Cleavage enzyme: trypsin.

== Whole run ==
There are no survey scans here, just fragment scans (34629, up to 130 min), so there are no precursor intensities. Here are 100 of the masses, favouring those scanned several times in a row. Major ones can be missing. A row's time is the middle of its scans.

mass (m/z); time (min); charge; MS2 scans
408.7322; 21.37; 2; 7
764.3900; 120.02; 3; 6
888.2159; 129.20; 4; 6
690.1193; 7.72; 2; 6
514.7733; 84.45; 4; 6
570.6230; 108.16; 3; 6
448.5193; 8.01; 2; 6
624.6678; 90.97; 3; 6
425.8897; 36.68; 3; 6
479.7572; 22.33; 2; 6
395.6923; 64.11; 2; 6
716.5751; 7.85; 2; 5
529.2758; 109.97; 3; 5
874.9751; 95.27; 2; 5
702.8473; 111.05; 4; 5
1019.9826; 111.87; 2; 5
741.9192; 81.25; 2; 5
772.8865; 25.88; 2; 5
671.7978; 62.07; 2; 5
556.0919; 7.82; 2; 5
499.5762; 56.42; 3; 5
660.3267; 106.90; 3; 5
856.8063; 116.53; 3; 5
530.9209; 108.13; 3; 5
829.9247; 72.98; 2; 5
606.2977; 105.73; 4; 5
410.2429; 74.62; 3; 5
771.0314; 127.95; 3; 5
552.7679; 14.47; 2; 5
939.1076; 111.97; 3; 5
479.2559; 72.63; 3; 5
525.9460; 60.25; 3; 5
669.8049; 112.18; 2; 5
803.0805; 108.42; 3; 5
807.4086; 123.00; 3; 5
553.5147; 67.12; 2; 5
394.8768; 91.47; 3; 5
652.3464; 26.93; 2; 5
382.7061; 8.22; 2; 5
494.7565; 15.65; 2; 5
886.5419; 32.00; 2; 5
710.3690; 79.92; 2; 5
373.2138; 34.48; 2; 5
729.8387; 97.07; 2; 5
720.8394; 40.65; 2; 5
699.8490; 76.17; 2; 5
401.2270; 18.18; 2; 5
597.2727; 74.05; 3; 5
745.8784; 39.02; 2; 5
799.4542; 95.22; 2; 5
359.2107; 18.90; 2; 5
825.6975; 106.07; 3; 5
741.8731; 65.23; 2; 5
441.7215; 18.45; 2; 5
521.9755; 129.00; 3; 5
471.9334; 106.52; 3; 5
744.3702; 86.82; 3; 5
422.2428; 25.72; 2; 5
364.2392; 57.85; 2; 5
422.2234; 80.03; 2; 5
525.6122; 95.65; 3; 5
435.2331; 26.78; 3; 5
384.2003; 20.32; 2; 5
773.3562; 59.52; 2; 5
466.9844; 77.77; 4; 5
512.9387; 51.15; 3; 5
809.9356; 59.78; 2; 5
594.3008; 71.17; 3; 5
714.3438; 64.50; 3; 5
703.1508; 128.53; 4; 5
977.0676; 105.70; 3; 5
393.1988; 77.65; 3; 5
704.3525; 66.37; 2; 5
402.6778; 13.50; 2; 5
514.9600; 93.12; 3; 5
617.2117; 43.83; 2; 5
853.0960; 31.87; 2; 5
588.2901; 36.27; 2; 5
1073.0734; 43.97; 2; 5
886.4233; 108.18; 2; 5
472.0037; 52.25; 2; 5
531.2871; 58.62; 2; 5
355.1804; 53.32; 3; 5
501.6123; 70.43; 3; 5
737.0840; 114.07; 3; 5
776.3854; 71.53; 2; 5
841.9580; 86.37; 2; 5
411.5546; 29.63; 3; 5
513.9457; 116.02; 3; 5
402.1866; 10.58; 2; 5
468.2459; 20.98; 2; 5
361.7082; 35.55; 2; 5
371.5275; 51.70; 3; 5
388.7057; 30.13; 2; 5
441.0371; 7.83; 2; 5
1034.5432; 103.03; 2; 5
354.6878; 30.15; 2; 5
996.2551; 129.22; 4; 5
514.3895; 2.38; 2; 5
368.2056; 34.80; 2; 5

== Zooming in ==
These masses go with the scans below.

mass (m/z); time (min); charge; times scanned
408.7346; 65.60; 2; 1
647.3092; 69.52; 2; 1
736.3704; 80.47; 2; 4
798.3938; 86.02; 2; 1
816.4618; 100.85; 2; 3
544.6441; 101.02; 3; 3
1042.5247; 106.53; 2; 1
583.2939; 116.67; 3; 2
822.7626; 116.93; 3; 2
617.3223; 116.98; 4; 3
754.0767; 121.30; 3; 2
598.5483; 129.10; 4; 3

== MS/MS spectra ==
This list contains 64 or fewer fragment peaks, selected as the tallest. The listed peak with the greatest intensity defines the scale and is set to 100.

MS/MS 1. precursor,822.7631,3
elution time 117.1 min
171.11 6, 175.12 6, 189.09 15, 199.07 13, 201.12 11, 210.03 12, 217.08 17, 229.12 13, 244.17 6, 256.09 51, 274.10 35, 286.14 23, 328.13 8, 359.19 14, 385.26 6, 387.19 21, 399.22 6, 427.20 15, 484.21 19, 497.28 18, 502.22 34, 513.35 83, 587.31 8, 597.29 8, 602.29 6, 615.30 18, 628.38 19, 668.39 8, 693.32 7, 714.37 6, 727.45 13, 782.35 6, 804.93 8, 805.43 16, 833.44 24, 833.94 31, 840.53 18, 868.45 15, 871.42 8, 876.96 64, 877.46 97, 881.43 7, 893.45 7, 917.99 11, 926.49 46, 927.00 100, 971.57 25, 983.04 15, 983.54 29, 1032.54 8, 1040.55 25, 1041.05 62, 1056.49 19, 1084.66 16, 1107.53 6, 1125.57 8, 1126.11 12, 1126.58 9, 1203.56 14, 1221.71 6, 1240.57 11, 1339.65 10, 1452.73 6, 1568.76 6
Potential peptides: {"DTGLDIVSGGTDNHLMLVDLRPK": "99%"}
Peak labels:
* 171.11 = int(GL)
* 189.09 = a2+
* 199.07 = b2-H2O+
* 201.12 = int(LD-CO)
* 217.08 = b2+
* 229.12 = int(LD)
* 244.17 = y2+
* 256.09 = b3-H2O+
* 274.10 = b3+
* 286.14 = int(GLD)
* 359.19 = a4+
* 387.19 = b4+
* 484.21 = b5-H2O+
* 502.22 = b5+
* 513.35 = y4+
* 587.31 = a6+
* 597.29 = b6-H2O+
* 615.30 = b6+
* 628.38 = y5+
* 668.39 = y11++
* 714.37 = b7+
* 727.45 = y6+
* 804.93 = y14++
* 833.44 = y15++
* 833.94 = y15++ 13C
* 840.53 = y7+
* 868.45 = y16-NH3++
* 876.96 = y16++
* 877.46 = y16++ 13C
* 926.49 = y17++
* 927.00 = y17++ 13C
* 971.57 = y8+
* 983.04 = y18++
* 983.54 = y18++ 13C
* 1040.55 = y19++
* 1084.66 = y9+
* 1221.71 = y10+

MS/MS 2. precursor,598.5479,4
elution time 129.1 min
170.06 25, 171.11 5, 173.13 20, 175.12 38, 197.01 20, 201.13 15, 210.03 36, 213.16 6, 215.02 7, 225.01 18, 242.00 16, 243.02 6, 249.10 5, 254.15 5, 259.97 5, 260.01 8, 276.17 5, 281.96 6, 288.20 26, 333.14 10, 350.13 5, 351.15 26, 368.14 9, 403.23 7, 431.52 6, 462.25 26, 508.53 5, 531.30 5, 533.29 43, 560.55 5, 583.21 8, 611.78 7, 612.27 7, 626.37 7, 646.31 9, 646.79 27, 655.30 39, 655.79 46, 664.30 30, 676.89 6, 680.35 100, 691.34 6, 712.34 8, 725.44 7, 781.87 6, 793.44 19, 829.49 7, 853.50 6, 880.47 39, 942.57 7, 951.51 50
Potential peptides: {"QHQKGEETSTNSIASIFAWTR": "90%"}
Peak labels:
* 173.13 = int(SI-CO)
* 175.12 = y1+
* 201.13 = int(SI)
* 249.10 = b2-NH3+
* 276.17 = y2+
* 462.25 = y3+
* 533.29 = y4+
* 611.78 = b11-H2O++
* 612.27 = b11-NH3++
* 655.30 = b12-H2O++
* 655.79 = b12-NH3++
* 664.30 = b12++
* 680.35 = y5+
* 712.34 = b13-NH3++
* 793.44 = y6+
* 880.47 = y7+
* 951.51 = y8+

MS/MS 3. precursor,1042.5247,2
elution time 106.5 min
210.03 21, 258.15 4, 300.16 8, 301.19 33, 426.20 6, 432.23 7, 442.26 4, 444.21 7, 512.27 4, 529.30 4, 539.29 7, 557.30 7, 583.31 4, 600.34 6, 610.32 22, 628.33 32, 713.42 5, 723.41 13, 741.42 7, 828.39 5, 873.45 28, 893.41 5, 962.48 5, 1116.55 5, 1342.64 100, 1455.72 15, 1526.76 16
Potential peptides: no peptide assigned
Several fragments fit a peptide of similar m/z: SGLGELALPENEPGSSIMPGK (2+, m/z 1042.02): b3+ 258.15, y3+ 301.19, y4+ 432.23, b5+ 444.21, b7+ 628.33, y9+ 873.45, y13+ 1342.64, y14+ 1455.72, y15+ 1526.76

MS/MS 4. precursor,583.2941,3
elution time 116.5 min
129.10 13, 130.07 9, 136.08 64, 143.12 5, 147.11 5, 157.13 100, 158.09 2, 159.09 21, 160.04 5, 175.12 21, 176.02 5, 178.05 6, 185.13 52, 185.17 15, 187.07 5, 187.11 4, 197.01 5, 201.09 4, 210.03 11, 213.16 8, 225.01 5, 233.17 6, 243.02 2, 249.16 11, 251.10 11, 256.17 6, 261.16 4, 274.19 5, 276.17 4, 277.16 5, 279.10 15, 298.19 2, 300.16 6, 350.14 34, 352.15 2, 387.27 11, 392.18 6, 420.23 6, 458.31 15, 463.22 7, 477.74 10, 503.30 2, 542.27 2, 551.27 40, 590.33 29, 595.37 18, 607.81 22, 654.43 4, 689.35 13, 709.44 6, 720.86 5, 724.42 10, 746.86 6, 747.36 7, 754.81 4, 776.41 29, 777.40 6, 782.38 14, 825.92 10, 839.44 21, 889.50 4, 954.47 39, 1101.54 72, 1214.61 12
Potential peptides: {"ALADYLFDDEHALVR": "99%"}
Peak labels:
* 136.08 = imm Y
* 157.13 = a2+
* 158.09 = y1-NH3+
* 175.12 = y1+
* 185.13 = b2+
* 185.17 = int(LV-CO)
* 187.07 = int(AD)
* 213.16 = int(LV)
* 233.17 = int(LF-CO)
* 249.16 = int(YL-CO)
* 251.10 = int(DY-CO)
* 256.17 = b3+
* 261.16 = int(LF)
* 274.19 = y2+
* 277.16 = int(YL)
* 279.10 = int(DY)
* 298.19 = y5++
* 300.16 = int(LAD)
* 350.14 = int(ADY)
* 387.27 = y3+
* 392.18 = int(DYL)
* 420.23 = y7++
* 458.31 = y4+
* 463.22 = int(LADY)
* 477.74 = y8++
* 551.27 = y9++
* 595.37 = y5+
* 607.81 = y10++
* 689.35 = y11++
* 724.42 = y6+
* 746.86 = y12++
* 747.36 = y12++ 13C
* 782.38 = y13++
* 839.44 = y7+
* 954.47 = y8+
* 1101.54 = y9+
* 1214.61 = y10+

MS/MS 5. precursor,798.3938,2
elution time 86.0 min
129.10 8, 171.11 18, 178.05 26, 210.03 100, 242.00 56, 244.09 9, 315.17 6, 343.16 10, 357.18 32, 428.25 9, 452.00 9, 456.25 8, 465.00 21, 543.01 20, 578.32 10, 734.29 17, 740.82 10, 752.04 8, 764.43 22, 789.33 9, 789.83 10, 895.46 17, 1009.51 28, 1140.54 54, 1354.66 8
Potential peptides: {"LGADVMNMSVASSSVK": "99%"}
Peak labels:
* 129.10 = y1-H2O+
* 171.11 = b2+
* 244.09 = int(GAD)
* 343.16 = int(GADV)
* 357.18 = b4+
* 428.25 = a5+
* 456.25 = b5+
* 578.32 = y6+
* 764.43 = y8+
* 895.46 = y9+
* 1009.51 = y10+
* 1140.54 = y11+
* 1354.66 = y13+

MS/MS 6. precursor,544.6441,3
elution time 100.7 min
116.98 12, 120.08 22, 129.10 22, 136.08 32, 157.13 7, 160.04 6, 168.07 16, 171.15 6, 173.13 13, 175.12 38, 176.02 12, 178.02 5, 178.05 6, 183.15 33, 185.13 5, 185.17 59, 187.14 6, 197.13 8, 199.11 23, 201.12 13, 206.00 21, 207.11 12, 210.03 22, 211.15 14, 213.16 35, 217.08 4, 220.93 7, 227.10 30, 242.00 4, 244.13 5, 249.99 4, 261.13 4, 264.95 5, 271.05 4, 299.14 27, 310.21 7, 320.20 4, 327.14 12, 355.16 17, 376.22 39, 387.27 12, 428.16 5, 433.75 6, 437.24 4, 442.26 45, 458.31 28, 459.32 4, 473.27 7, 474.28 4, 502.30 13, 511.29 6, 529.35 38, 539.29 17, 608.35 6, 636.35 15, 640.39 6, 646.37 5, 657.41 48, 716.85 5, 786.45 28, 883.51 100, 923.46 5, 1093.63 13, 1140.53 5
Potential peptides: {"VIYYPIPEQAALVR": "99%"}
Peak labels:
* 136.08 = imm Y
* 157.13 = int(AL-CO)
* 175.12 = y1+
* 183.15 = int(PI-CO)
* 185.13 = int(AL)
* 185.17 = a2+
* 199.11 = int(PE-CO)
* 211.15 = int(PI)
* 213.16 = b2+
* 227.10 = int(PE)
* 261.13 = int(YP)
* 299.14 = int(YY-CO)
* 327.14 = int(YY)
* 355.16 = int(PEQ)
* 376.22 = b3+
* 387.27 = y3+
* 433.75 = y8-NH3++
* 437.24 = int(PIPE)
* 442.26 = y8++
* 458.31 = y4+
* 511.29 = a4+
* 529.35 = y5+
* 539.29 = b4+
* 608.35 = a5+
* 636.35 = b5+
* 640.39 = y6-NH3+
* 657.41 = y6+
* 786.45 = y7+
* 883.51 = y8+
* 1093.63 = y10+

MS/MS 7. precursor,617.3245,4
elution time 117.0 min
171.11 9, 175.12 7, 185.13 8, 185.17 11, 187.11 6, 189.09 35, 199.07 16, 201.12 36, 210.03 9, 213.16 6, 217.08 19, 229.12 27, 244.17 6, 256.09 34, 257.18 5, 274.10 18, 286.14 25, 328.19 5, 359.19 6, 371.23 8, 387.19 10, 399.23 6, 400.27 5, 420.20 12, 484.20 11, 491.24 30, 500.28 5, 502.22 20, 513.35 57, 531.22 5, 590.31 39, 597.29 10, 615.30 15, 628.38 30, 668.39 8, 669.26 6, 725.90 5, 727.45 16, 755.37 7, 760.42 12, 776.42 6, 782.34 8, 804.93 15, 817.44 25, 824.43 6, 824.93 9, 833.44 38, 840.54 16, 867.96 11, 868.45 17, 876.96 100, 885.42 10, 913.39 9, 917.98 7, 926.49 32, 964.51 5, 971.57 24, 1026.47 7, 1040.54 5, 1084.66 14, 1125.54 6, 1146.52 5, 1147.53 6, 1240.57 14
The same neutral mass as scan 1, at another charge and at about the same time. Shared peaks include scan 1's y8+, y9+, y11++, y14++, y15++, y16++, y17++ and y19++.
Potential peptides: {"DTGLDIVSGGTDNHLMLVDLRPK": "99%"}
Peak labels:
* 171.11 = int(GL)
* 185.17 = int(IV-CO)
* 187.11 = int(VS)
* 189.09 = a2+
* 199.07 = b2-H2O+
* 201.12 = int(LD-CO)
* 213.16 = int(IV)
* 217.08 = b2+
* 229.12 = int(LD)
* 244.17 = y2+
* 256.09 = b3-H2O+
* 257.18 = y4++
* 274.10 = b3+
* 286.14 = int(GLD)
* 328.19 = int(DIV)
* 359.19 = a4+
* 387.19 = b4+
* 399.23 = int(GLDI)
* 400.27 = y3+
* 484.20 = b5-H2O+
* 502.22 = b5+
* 513.35 = y4+
* 597.29 = b6-H2O+
* 615.30 = b6+
* 628.38 = y5+
* 668.39 = y11++
* 725.90 = y12++
* 727.45 = y6+
* 776.42 = y13++
* 804.93 = y14++
* 824.43 = y15-H2O++
* 824.93 = y15-NH3++
* 833.44 = y15++
* 840.54 = y7+
* 867.96 = y16-H2O++
* 868.45 = y16-NH3++
* 876.96 = y16++
* 917.98 = y17-NH3++
* 926.49 = y17++
* 971.57 = y8+
* 1040.54 = y19++
* 1084.66 = y9+

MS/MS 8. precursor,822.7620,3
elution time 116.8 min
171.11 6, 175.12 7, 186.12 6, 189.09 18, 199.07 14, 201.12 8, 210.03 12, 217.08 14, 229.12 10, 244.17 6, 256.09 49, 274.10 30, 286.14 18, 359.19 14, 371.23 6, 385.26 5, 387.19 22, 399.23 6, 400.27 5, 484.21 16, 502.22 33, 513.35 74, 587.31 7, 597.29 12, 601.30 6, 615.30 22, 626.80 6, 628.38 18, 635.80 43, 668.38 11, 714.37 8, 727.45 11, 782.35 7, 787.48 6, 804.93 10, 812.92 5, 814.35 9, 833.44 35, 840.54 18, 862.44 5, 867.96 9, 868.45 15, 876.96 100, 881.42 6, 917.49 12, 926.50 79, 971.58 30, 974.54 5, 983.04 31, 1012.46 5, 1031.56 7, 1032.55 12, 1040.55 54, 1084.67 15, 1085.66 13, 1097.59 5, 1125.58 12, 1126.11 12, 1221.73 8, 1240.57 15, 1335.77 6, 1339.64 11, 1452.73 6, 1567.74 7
Same precursor as scan 1 and at about the same time. Recurring here: scan 1's y10+, y11++, y14++, y15++, y16++, y17++, y18++ and y19++.
Potential peptides: {"DTGLDIVSGGTDNHLMLVDLRPK": "99%"}
Peak labels:
* 171.11 = int(GL)
* 189.09 = a2+
* 199.07 = b2-H2O+
* 201.12 = int(LD-CO)
* 217.08 = b2+
* 229.12 = int(LD)
* 244.17 = y2+
* 256.09 = b3-H2O+
* 274.10 = b3+
* 286.14 = int(GLD)
* 359.19 = a4+
* 387.19 = b4+
* 399.23 = int(GLDI)
* 400.27 = y3+
* 484.21 = b5-H2O+
* 502.22 = b5+
* 513.35 = y4+
* 587.31 = a6+
* 597.29 = b6-H2O+
* 615.30 = b6+
* 628.38 = y5+
* 668.38 = y11++
* 714.37 = b7+
* 727.45 = y6+
* 804.93 = y14++
* 833.44 = y15++
* 840.54 = y7+
* 867.96 = y16-H2O++
* 868.45 = y16-NH3++
* 876.96 = y16++
* 917.49 = y17-H2O++
* 926.50 = y17++
* 971.58 = y8+
* 983.04 = y18++
* 1031.56 = y19-H2O++
* 1040.55 = y19++
* 1084.67 = y9+
* 1221.73 = y10+
* 1335.77 = y11+

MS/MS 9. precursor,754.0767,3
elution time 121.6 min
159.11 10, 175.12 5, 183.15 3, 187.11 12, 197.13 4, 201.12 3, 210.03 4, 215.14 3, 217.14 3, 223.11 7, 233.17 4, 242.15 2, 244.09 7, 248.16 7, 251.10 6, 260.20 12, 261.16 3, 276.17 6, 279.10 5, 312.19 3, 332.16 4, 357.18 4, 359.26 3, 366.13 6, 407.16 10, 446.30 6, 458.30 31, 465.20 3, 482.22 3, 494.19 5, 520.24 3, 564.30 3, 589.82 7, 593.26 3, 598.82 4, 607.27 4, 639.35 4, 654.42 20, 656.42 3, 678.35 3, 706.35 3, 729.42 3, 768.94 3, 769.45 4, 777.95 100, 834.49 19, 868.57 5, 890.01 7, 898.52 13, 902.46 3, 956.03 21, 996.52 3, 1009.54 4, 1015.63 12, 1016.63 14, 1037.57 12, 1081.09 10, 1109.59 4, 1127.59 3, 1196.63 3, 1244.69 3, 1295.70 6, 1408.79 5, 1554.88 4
Potential peptides: {"VSYDQLPTAVDRVEGAISVLK": "70%", "VSYDQLPTAVDRVEGALSVLK": "30%"}
Peak labels (first sequence):
* 159.11 = a2+
* 187.11 = b2+
* 201.12 = int(IS)
* 215.14 = y4-NH3++
* 223.11 = int(SY-CO)
* 242.15 = int(QL)
* 244.09 = int(DQ)
* 251.10 = int(SY)
* 260.20 = y2+
* 279.10 = int(YD)
* 312.19 = int(LPT)
* 332.16 = b3-H2O+
* 357.18 = int(DQL)
* 359.26 = y3+
* 366.13 = int(SYD)
* 407.16 = int(YDQ)
* 446.30 = y4+
* 465.20 = b4+
* 494.19 = int(SYDQ)
* 520.24 = int(YDQL)
* 593.26 = b5+
* 678.35 = a6+
* 706.35 = b6+
* 729.42 = y14++
* 768.94 = y15-H2O++
* 777.95 = y15++
* 834.49 = y16++
* 890.01 = y17-NH3++
* 898.52 = y17++
* 956.03 = y18++
* 1037.57 = y19++
* 1081.09 = y20++
* 1554.88 = y15+

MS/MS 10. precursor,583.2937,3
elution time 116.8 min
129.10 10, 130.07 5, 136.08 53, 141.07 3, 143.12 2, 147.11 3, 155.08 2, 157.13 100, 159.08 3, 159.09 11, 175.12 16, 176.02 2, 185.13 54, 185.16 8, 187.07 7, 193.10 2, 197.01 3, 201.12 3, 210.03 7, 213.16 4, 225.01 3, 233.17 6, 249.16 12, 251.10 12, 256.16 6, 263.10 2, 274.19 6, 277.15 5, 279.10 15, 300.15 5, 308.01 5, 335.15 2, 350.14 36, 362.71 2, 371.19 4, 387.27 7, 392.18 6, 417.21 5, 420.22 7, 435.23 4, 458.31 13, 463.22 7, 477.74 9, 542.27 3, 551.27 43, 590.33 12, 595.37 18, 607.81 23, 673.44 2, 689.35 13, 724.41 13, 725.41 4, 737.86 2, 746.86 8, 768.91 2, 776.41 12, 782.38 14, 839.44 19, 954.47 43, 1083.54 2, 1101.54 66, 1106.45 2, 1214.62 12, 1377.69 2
The same precursor as scan 4 and at about the same time. Recurring here: scan 4's y8++, y9+, y9++, y10+, y10++, y11++, y12++ and y13++.
Potential peptides: {"ALADYLFDDEHALVR": "99%"}
Peak labels:
* 136.08 = imm Y
* 157.13 = a2+
* 159.08 = int(AD-CO)
* 175.12 = y1+
* 185.13 = b2+
* 185.16 = int(LV-CO)
* 187.07 = int(AD)
* 213.16 = int(LV)
* 249.16 = int(YL-CO)
* 251.10 = int(DY-CO)
* 256.16 = b3+
* 263.10 = int(FD)
* 274.19 = y2+
* 277.15 = int(YL)
* 279.10 = int(DY)
* 300.15 = int(LAD)
* 350.14 = int(ADY)
* 362.71 = y6++
* 371.19 = b4+
* 387.27 = y3+
* 392.18 = int(DYL)
* 420.22 = y7++
* 458.31 = y4+
* 463.22 = int(LADY)
* 477.74 = y8++
* 542.27 = y9-H2O++
* 551.27 = y9++
* 595.37 = y5+
* 607.81 = y10++
* 689.35 = y11++
* 724.41 = y6+
* 746.86 = y12++
* 782.38 = y13++
* 839.44 = y7+
* 954.47 = y8+
* 1083.54 = y9-H2O+
* 1101.54 = y9+
* 1214.62 = y10+
* 1377.69 = y11+

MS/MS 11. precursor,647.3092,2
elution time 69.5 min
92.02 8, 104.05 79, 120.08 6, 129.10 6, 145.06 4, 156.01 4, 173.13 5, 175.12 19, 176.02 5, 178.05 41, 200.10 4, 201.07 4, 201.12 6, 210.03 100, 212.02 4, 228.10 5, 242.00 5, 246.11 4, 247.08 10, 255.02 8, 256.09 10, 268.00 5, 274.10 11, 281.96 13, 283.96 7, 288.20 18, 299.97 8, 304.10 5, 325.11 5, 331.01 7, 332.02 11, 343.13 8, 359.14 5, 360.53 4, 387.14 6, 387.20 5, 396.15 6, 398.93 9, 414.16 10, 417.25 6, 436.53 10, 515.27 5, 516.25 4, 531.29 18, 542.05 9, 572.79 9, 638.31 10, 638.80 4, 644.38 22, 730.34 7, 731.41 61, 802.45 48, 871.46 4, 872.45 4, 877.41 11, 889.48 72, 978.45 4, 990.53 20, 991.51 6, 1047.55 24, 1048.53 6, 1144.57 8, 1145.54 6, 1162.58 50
Potential peptides: {"MN[Deamidated]GTSASLNELR": "99%"}
Peak labels:
* 104.05 = imm M
* 173.13 = int(SL-CO)
* 175.12 = y1+
* 201.12 = int(SL)
* 228.10 = int(GTS-H2O)
* 246.11 = int(GTS)
* 247.08 = b2+
* 256.09 = int(N[Deamidated]GT-H2O)
* 274.10 = int(N[Deamidated]GT)
* 288.20 = y2+
* 304.10 = b3+
* 387.14 = b4-H2O+
* 417.25 = y3+
* 515.27 = y10-H2O++
* 531.29 = y4+
* 572.79 = y11-H2O++
* 638.31 = p-H2O++
* 638.80 = p-NH3++
* 644.38 = y5+
* 731.41 = y6+
* 802.45 = y7+
* 872.45 = y8-NH3+
* 889.48 = y8+
* 990.53 = y9+
* 1047.55 = y10+
* 1144.57 = y11-H2O+
* 1145.54 = y11-NH3+
* 1162.58 = y11+

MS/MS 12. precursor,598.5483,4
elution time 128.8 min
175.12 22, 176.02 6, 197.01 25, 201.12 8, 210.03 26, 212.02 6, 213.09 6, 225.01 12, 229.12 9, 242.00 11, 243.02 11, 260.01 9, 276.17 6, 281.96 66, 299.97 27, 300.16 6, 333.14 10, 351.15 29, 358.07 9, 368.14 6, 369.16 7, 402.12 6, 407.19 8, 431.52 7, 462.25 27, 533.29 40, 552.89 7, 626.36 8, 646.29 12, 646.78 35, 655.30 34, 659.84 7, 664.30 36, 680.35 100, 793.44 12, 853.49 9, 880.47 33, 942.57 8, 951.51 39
The same precursor as scan 2 and at about the same time. Shared peaks include scan 2's y1+, y2+, y3+, y4+, y5+, y6+, y7+ and y8+.
Potential peptides: {"QHQKGEETSTNSIASIFAWTR": "90%"}
Peak labels:
* 175.12 = y1+
* 201.12 = int(SI)
* 276.17 = y2+
* 462.25 = y3+
* 533.29 = y4+
* 655.30 = b12-H2O++
* 664.30 = b12++
* 680.35 = y5+
* 793.44 = y6+
* 880.47 = y7+
* 951.51 = y8+

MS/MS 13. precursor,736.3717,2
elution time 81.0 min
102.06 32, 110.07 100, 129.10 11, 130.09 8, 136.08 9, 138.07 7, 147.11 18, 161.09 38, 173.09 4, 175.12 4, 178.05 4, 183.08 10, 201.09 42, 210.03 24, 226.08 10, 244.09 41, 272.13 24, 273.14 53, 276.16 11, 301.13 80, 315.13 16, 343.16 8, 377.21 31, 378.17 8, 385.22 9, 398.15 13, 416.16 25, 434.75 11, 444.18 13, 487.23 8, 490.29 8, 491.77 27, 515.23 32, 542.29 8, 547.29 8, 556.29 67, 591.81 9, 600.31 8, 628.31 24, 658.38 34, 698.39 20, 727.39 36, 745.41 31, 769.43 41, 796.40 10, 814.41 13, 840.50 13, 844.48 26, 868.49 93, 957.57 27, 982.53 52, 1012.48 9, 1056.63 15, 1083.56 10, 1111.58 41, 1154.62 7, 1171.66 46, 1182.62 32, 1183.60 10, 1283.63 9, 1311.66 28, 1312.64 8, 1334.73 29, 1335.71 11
Potential peptides: {"VRLEAEAVNEAEAA": "99%"}
Peak labels:
* 102.06 = imm E
* 161.09 = y2+
* 272.13 = y3-H2O+
* 315.13 = int(NEA)
* 343.16 = y4-H2O+
* 385.22 = b7++
* 434.75 = b8++
* 444.18 = int(NEAE)
* 491.77 = b9++
* 547.29 = b10-H2O++
* 556.29 = b10++
* 591.81 = b11++
* 698.39 = b6+
* 769.43 = b7+
* 840.50 = a8+
* 868.49 = b8+
* 982.53 = b9+
* 1111.58 = b10+
* 1154.62 = a11+
* 1182.62 = b11+
* 1311.66 = b12+
Probably co-isolated: HYDVIVSPAITEK (2+, m/z 736.40): y1+ 147.11, y2+ 276.16, b2+ 301.13, y3+ 377.21, b3+ 416.16, y4+ 490.29, b4+ 515.23, b5+ 628.31, y6+ 658.38, y7+ 745.41, b7+ 814.41, y8+ 844.48, y9+ 957.57, y10+ 1056.63, y11+ 1171.66, y12+ 1334.73

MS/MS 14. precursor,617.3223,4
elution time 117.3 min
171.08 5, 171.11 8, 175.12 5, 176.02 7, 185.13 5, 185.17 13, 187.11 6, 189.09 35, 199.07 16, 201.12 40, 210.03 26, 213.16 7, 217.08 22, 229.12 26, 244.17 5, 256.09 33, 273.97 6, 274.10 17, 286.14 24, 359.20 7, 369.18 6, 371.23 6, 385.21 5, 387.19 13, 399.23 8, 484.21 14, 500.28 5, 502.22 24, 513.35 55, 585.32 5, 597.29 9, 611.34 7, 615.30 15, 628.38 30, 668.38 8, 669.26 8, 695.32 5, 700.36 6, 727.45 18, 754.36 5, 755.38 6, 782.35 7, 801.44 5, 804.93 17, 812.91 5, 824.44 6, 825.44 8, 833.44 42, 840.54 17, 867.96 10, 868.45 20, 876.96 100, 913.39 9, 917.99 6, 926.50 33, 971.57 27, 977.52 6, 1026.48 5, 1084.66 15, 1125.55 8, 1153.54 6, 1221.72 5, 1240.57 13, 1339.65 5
Same neutral mass as scan 8, at another charge. Shared peaks include that scan's y8+, y9+, y10+, y11++, y14++, y15++, y16++ and y17++.
Potential peptides: {"DTGLDIVSGGTDNHLMLVDLRPK": "99%"}
Peak labels:
* 171.11 = int(GL)
* 185.17 = int(IV-CO)
* 187.11 = int(VS)
* 189.09 = a2+
* 199.07 = b2-H2O+
* 201.12 = int(LD-CO)
* 213.16 = int(IV)
* 217.08 = b2+
* 229.12 = int(LD)
* 244.17 = y2+
* 256.09 = b3-H2O+
* 274.10 = b3+
* 286.14 = int(GLD)
* 359.20 = a4+
* 369.18 = b4-H2O+
* 387.19 = b4+
* 399.23 = int(GLDI)
* 484.21 = b5-H2O+
* 502.22 = b5+
* 513.35 = y4+
* 597.29 = b6-H2O+
* 615.30 = b6+
* 628.38 = y5+
* 668.38 = y11++
* 727.45 = y6+
* 804.93 = y14++
* 824.44 = y15-H2O++
* 833.44 = y15++
* 840.54 = y7+
* 867.96 = y16-H2O++
* 868.45 = y16-NH3++
* 876.96 = y16++
* 926.50 = y17++
* 971.57 = y8+
* 1084.66 = y9+
* 1221.72 = y10+

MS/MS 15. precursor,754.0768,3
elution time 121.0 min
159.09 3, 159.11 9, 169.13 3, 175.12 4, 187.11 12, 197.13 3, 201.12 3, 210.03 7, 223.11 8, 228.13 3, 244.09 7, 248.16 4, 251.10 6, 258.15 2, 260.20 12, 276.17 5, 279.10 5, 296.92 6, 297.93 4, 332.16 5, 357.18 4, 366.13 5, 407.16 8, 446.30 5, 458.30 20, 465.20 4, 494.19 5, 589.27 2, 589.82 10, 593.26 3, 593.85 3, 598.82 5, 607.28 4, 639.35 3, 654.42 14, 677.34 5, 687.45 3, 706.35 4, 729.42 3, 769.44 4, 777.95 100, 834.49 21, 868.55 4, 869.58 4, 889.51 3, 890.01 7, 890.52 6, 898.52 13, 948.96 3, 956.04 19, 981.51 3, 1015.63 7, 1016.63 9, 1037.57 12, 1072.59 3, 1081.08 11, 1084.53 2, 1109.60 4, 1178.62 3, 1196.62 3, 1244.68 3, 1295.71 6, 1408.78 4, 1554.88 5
Potential peptides: {"VSYDQLPTAVDRVEGAISVLK": "70%", "VSYDQLPTAVDRVEGALSVLK": "30%"}
Peak labels (first sequence):
* 159.11 = a2+
* 187.11 = b2+
* 201.12 = int(IS)
* 223.11 = int(SY-CO)
* 244.09 = int(DQ)
* 251.10 = int(SY)
* 260.20 = y2+
* 279.10 = int(YD)
* 332.16 = b3-H2O+
* 357.18 = int(DQL)
* 366.13 = int(SYD)
* 407.16 = int(YDQ)
* 446.30 = y4+
* 465.20 = b4+
* 494.19 = int(SYDQ)
* 593.26 = b5+
* 593.85 = y11++
* 687.45 = y7+
* 706.35 = b6+
* 729.42 = y14++
* 769.44 = y15-NH3++
* 777.95 = y15++
* 834.49 = y16++
* 889.51 = y17-H2O++
* 890.01 = y17-NH3++
* 898.52 = y17++
* 956.04 = y18++
* 1037.57 = y19++
* 1081.08 = y20++
* 1554.88 = y15+

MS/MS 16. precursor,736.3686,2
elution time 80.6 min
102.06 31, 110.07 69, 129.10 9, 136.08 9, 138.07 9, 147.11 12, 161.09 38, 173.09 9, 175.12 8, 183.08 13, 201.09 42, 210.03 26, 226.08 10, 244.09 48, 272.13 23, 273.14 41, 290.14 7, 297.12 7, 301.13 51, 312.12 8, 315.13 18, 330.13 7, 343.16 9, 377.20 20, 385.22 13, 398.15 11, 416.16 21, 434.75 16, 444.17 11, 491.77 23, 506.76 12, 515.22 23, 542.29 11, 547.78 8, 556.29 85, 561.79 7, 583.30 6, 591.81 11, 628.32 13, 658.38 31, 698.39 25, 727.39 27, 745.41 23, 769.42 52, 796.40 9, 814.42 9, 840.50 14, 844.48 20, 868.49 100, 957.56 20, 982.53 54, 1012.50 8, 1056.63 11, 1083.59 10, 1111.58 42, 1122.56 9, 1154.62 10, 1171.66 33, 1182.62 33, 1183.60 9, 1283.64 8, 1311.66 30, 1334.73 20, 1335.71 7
Same precursor as scan 13 and at about the same time. Shared peaks include scan 13's b9+, b9++, b10+, b10++, b11+, b11++, b12+ and y2+.
Potential peptides: {"VRLEAEAVNEAEAA": "90%"}
Peak labels:
* 102.06 = imm E
* 161.09 = y2+
* 173.09 = int(EA-CO)
* 183.08 = int(EA-H2O)
* 201.09 = int(EA)
* 226.08 = int(NE-H2O)
* 244.09 = int(NE)
* 272.13 = y3-H2O+
* 290.14 = y3+
* 297.12 = int(NEA-H2O)
* 312.12 = int(EAE-H2O)
* 315.13 = int(NEA)
* 330.13 = int(EAE)
* 343.16 = y4-H2O+
* 385.22 = b7++
* 434.75 = b8++
* 444.17 = int(NEAE)
* 491.77 = b9++
* 547.78 = b10-NH3++
* 556.29 = b10++
* 583.30 = b11-NH3++
* 591.81 = b11++
* 698.39 = b6+
* 769.42 = b7+
* 840.50 = a8+
* 868.49 = b8+
* 982.53 = b9+
* 1111.58 = b10+
* 1154.62 = a11+
* 1182.62 = b11+
* 1311.66 = b12+
Probably co-isolated: HYDVIVSPAITEK (2+, m/z 736.40): y1+ 147.11, b2+ 301.13, y3+ 377.20, b3+ 416.16, b4+ 515.22, y6+ 658.38, b6+ 727.39, y7+ 745.41, y8+ 844.48, y9+ 957.56, y10+ 1056.63, y11+ 1171.66, y12+ 1334.73

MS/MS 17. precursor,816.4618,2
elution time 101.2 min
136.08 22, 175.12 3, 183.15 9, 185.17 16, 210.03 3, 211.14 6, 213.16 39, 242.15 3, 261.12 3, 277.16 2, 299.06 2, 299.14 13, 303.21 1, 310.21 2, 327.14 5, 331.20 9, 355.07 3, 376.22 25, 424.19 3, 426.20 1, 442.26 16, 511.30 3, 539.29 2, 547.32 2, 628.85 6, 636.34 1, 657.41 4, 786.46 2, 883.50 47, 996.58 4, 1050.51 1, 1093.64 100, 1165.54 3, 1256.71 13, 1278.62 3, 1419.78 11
The same neutral mass as scan 6, at another charge. Shared peaks include scan 6's b4+, b5+, y1+, y6+, y7+, y8+, y8++ and y10+.
Potential peptides: {"VIYYPIPEQAALVR": "99%"}
Peak labels:
* 136.08 = imm Y
* 175.12 = y1+
* 183.15 = int(PI-CO)
* 185.17 = a2+
* 211.14 = int(PI)
* 213.16 = b2+
* 261.12 = int(YP)
* 277.16 = int(IY)
* 299.14 = int(YY-CO)
* 327.14 = int(YY)
* 376.22 = b3+
* 424.19 = int(YYP)
* 426.20 = int(PEQA)
* 442.26 = y8++
* 511.30 = a4+
* 539.29 = b4+
* 547.32 = y10++
* 628.85 = y11++
* 636.34 = b5+
* 657.41 = y6+
* 786.46 = y7+
* 883.50 = y8+
* 996.58 = y9+
* 1093.64 = y10+
* 1256.71 = y11+
* 1419.78 = y12+

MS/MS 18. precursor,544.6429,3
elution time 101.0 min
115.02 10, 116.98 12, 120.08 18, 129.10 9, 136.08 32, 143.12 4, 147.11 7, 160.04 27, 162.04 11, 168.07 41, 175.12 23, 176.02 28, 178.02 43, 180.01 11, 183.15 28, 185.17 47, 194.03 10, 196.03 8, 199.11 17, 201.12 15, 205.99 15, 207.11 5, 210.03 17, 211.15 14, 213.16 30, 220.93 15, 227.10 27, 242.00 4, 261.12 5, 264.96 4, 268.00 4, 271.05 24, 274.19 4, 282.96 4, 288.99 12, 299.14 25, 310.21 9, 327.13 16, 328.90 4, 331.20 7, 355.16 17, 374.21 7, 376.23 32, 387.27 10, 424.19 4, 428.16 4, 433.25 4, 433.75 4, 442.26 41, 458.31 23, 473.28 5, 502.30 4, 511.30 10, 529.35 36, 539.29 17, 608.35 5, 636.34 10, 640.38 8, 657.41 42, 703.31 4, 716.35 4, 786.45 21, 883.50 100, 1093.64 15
The same neutral mass as scan 17, in a different charge state and at about the same time. The peaks in common include scan 17's b4+, b5+, y1+, y6+, y7+, y8+, y8++ and y10+.
Potential peptides: {"VIYYPIPEQAALVR": "99%"}
Peak labels:
* 136.08 = imm Y
* 175.12 = y1+
* 183.15 = int(PI-CO)
* 185.17 = a2+
* 199.11 = int(PE-CO)
* 211.15 = int(PI)
* 213.16 = b2+
* 227.10 = int(PE)
* 261.12 = int(YP)
* 274.19 = y2+
* 299.14 = int(YY-CO)
* 327.13 = int(YY)
* 355.16 = int(PEQ)
* 374.21 = int(YPI)
* 376.23 = b3+
* 387.27 = y3+
* 424.19 = int(YYP)
* 433.25 = y8-H2O++
* 442.26 = y8++
* 458.31 = y4+
* 529.35 = y5+
* 539.29 = b4+
* 608.35 = a5+
* 636.34 = b5+
* 640.38 = y6-NH3+
* 657.41 = y6+
* 786.45 = y7+
* 883.50 = y8+
* 1093.64 = y10+

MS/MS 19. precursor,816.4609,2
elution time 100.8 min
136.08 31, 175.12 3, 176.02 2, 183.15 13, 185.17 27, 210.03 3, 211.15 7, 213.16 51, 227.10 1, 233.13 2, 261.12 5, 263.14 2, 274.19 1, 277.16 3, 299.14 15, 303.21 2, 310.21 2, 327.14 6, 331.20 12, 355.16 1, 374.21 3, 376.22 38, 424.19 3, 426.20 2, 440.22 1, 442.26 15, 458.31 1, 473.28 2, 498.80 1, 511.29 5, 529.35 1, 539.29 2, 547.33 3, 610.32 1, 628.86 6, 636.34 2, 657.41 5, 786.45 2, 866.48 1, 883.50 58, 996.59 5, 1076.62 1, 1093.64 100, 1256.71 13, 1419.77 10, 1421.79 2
Same neutral mass as scan 18, in a different charge state and at about the same time. Recurring here: that scan's y2+, y4+, y5+, y6+, y7+, y8+, y8++ and y10+.
Potential peptides: {"VIYYPIPEQAALVR": "99%"}
Peak labels:
* 136.08 = imm Y
* 175.12 = y1+
* 183.15 = int(PI-CO)
* 185.17 = a2+
* 211.15 = int(PI)
* 213.16 = b2+
* 227.10 = int(PE)
* 233.13 = int(YP-CO)
* 261.12 = int(YP)
* 274.19 = y2+
* 277.16 = int(IY)
* 299.14 = int(YY-CO)
* 327.14 = int(YY)
* 355.16 = int(PEQ)
* 374.21 = int(YPI)
* 376.22 = b3+
* 424.19 = int(YYP)
* 426.20 = int(PEQA)
* 440.22 = int(IYY)
* 442.26 = y8++
* 458.31 = y4+
* 498.80 = y9++
* 511.29 = a4+
* 529.35 = y5+
* 539.29 = b4+
* 547.33 = y10++
* 610.32 = int(PEQAAL)
* 628.86 = y11++
* 636.34 = b5+
* 657.41 = y6+
* 786.45 = y7+
* 866.48 = y8-NH3+
* 883.50 = y8+
* 996.59 = y9+
* 1076.62 = y10-NH3+
* 1093.64 = y10+
* 1256.71 = y11+
* 1419.77 = y12+

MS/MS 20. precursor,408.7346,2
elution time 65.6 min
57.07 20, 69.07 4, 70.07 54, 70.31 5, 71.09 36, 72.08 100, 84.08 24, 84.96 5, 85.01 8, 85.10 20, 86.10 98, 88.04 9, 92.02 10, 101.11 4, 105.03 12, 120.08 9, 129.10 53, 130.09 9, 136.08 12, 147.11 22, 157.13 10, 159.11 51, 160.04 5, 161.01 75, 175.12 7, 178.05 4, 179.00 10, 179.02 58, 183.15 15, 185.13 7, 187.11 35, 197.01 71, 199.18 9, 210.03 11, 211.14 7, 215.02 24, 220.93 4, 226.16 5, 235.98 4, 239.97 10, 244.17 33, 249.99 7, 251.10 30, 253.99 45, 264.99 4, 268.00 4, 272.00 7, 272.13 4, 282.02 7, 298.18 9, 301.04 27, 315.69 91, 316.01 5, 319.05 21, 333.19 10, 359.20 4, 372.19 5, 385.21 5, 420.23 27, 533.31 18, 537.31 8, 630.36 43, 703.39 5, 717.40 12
Potential peptides: {"VSPLSWK": "99%"}
Peak labels:
* 70.07 = imm P
* 72.08 = imm V
* 84.08 = imm K-NH3
* 86.10 = imm L/I
* 101.11 = imm K
* 129.10 = y1-H2O+
* 130.09 = y1-NH3+
* 147.11 = y1+
* 159.11 = a2+
* 183.15 = int(PL-CO)
* 187.11 = b2+
* 211.14 = int(PL)
* 298.18 = int(SPL)
* 315.69 = y5++
* 333.19 = y2+
* 359.20 = y6++
* 385.21 = int(SPLS)
* 420.23 = y3+
* 533.31 = y4+
* 630.36 = y5+
* 717.40 = y6+

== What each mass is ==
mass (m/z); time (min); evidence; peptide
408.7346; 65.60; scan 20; VSPLSWK
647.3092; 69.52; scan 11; MN[Deamidated]GTSASLNELR
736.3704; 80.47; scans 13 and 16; VRLEAEAVNEAEAA
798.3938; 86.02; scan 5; LGADVMNMSVASSSVK
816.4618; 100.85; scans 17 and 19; VIYYPIPEQAALVR
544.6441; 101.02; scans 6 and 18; VIYYPIPEQAALVR
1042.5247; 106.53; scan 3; not assigned
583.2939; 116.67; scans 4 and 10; ALADYLFDDEHALVR
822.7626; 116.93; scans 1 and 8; DTGLDIVSGGTDNHLMLVDLRPK
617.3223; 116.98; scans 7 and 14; DTGLDIVSGGTDNHLMLVDLRPK
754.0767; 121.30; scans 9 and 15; VSYDQLPTAVDRVEGAISVLK (I or L uncertain)
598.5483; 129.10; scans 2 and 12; QHQKGEETSTNSIASIFAWTR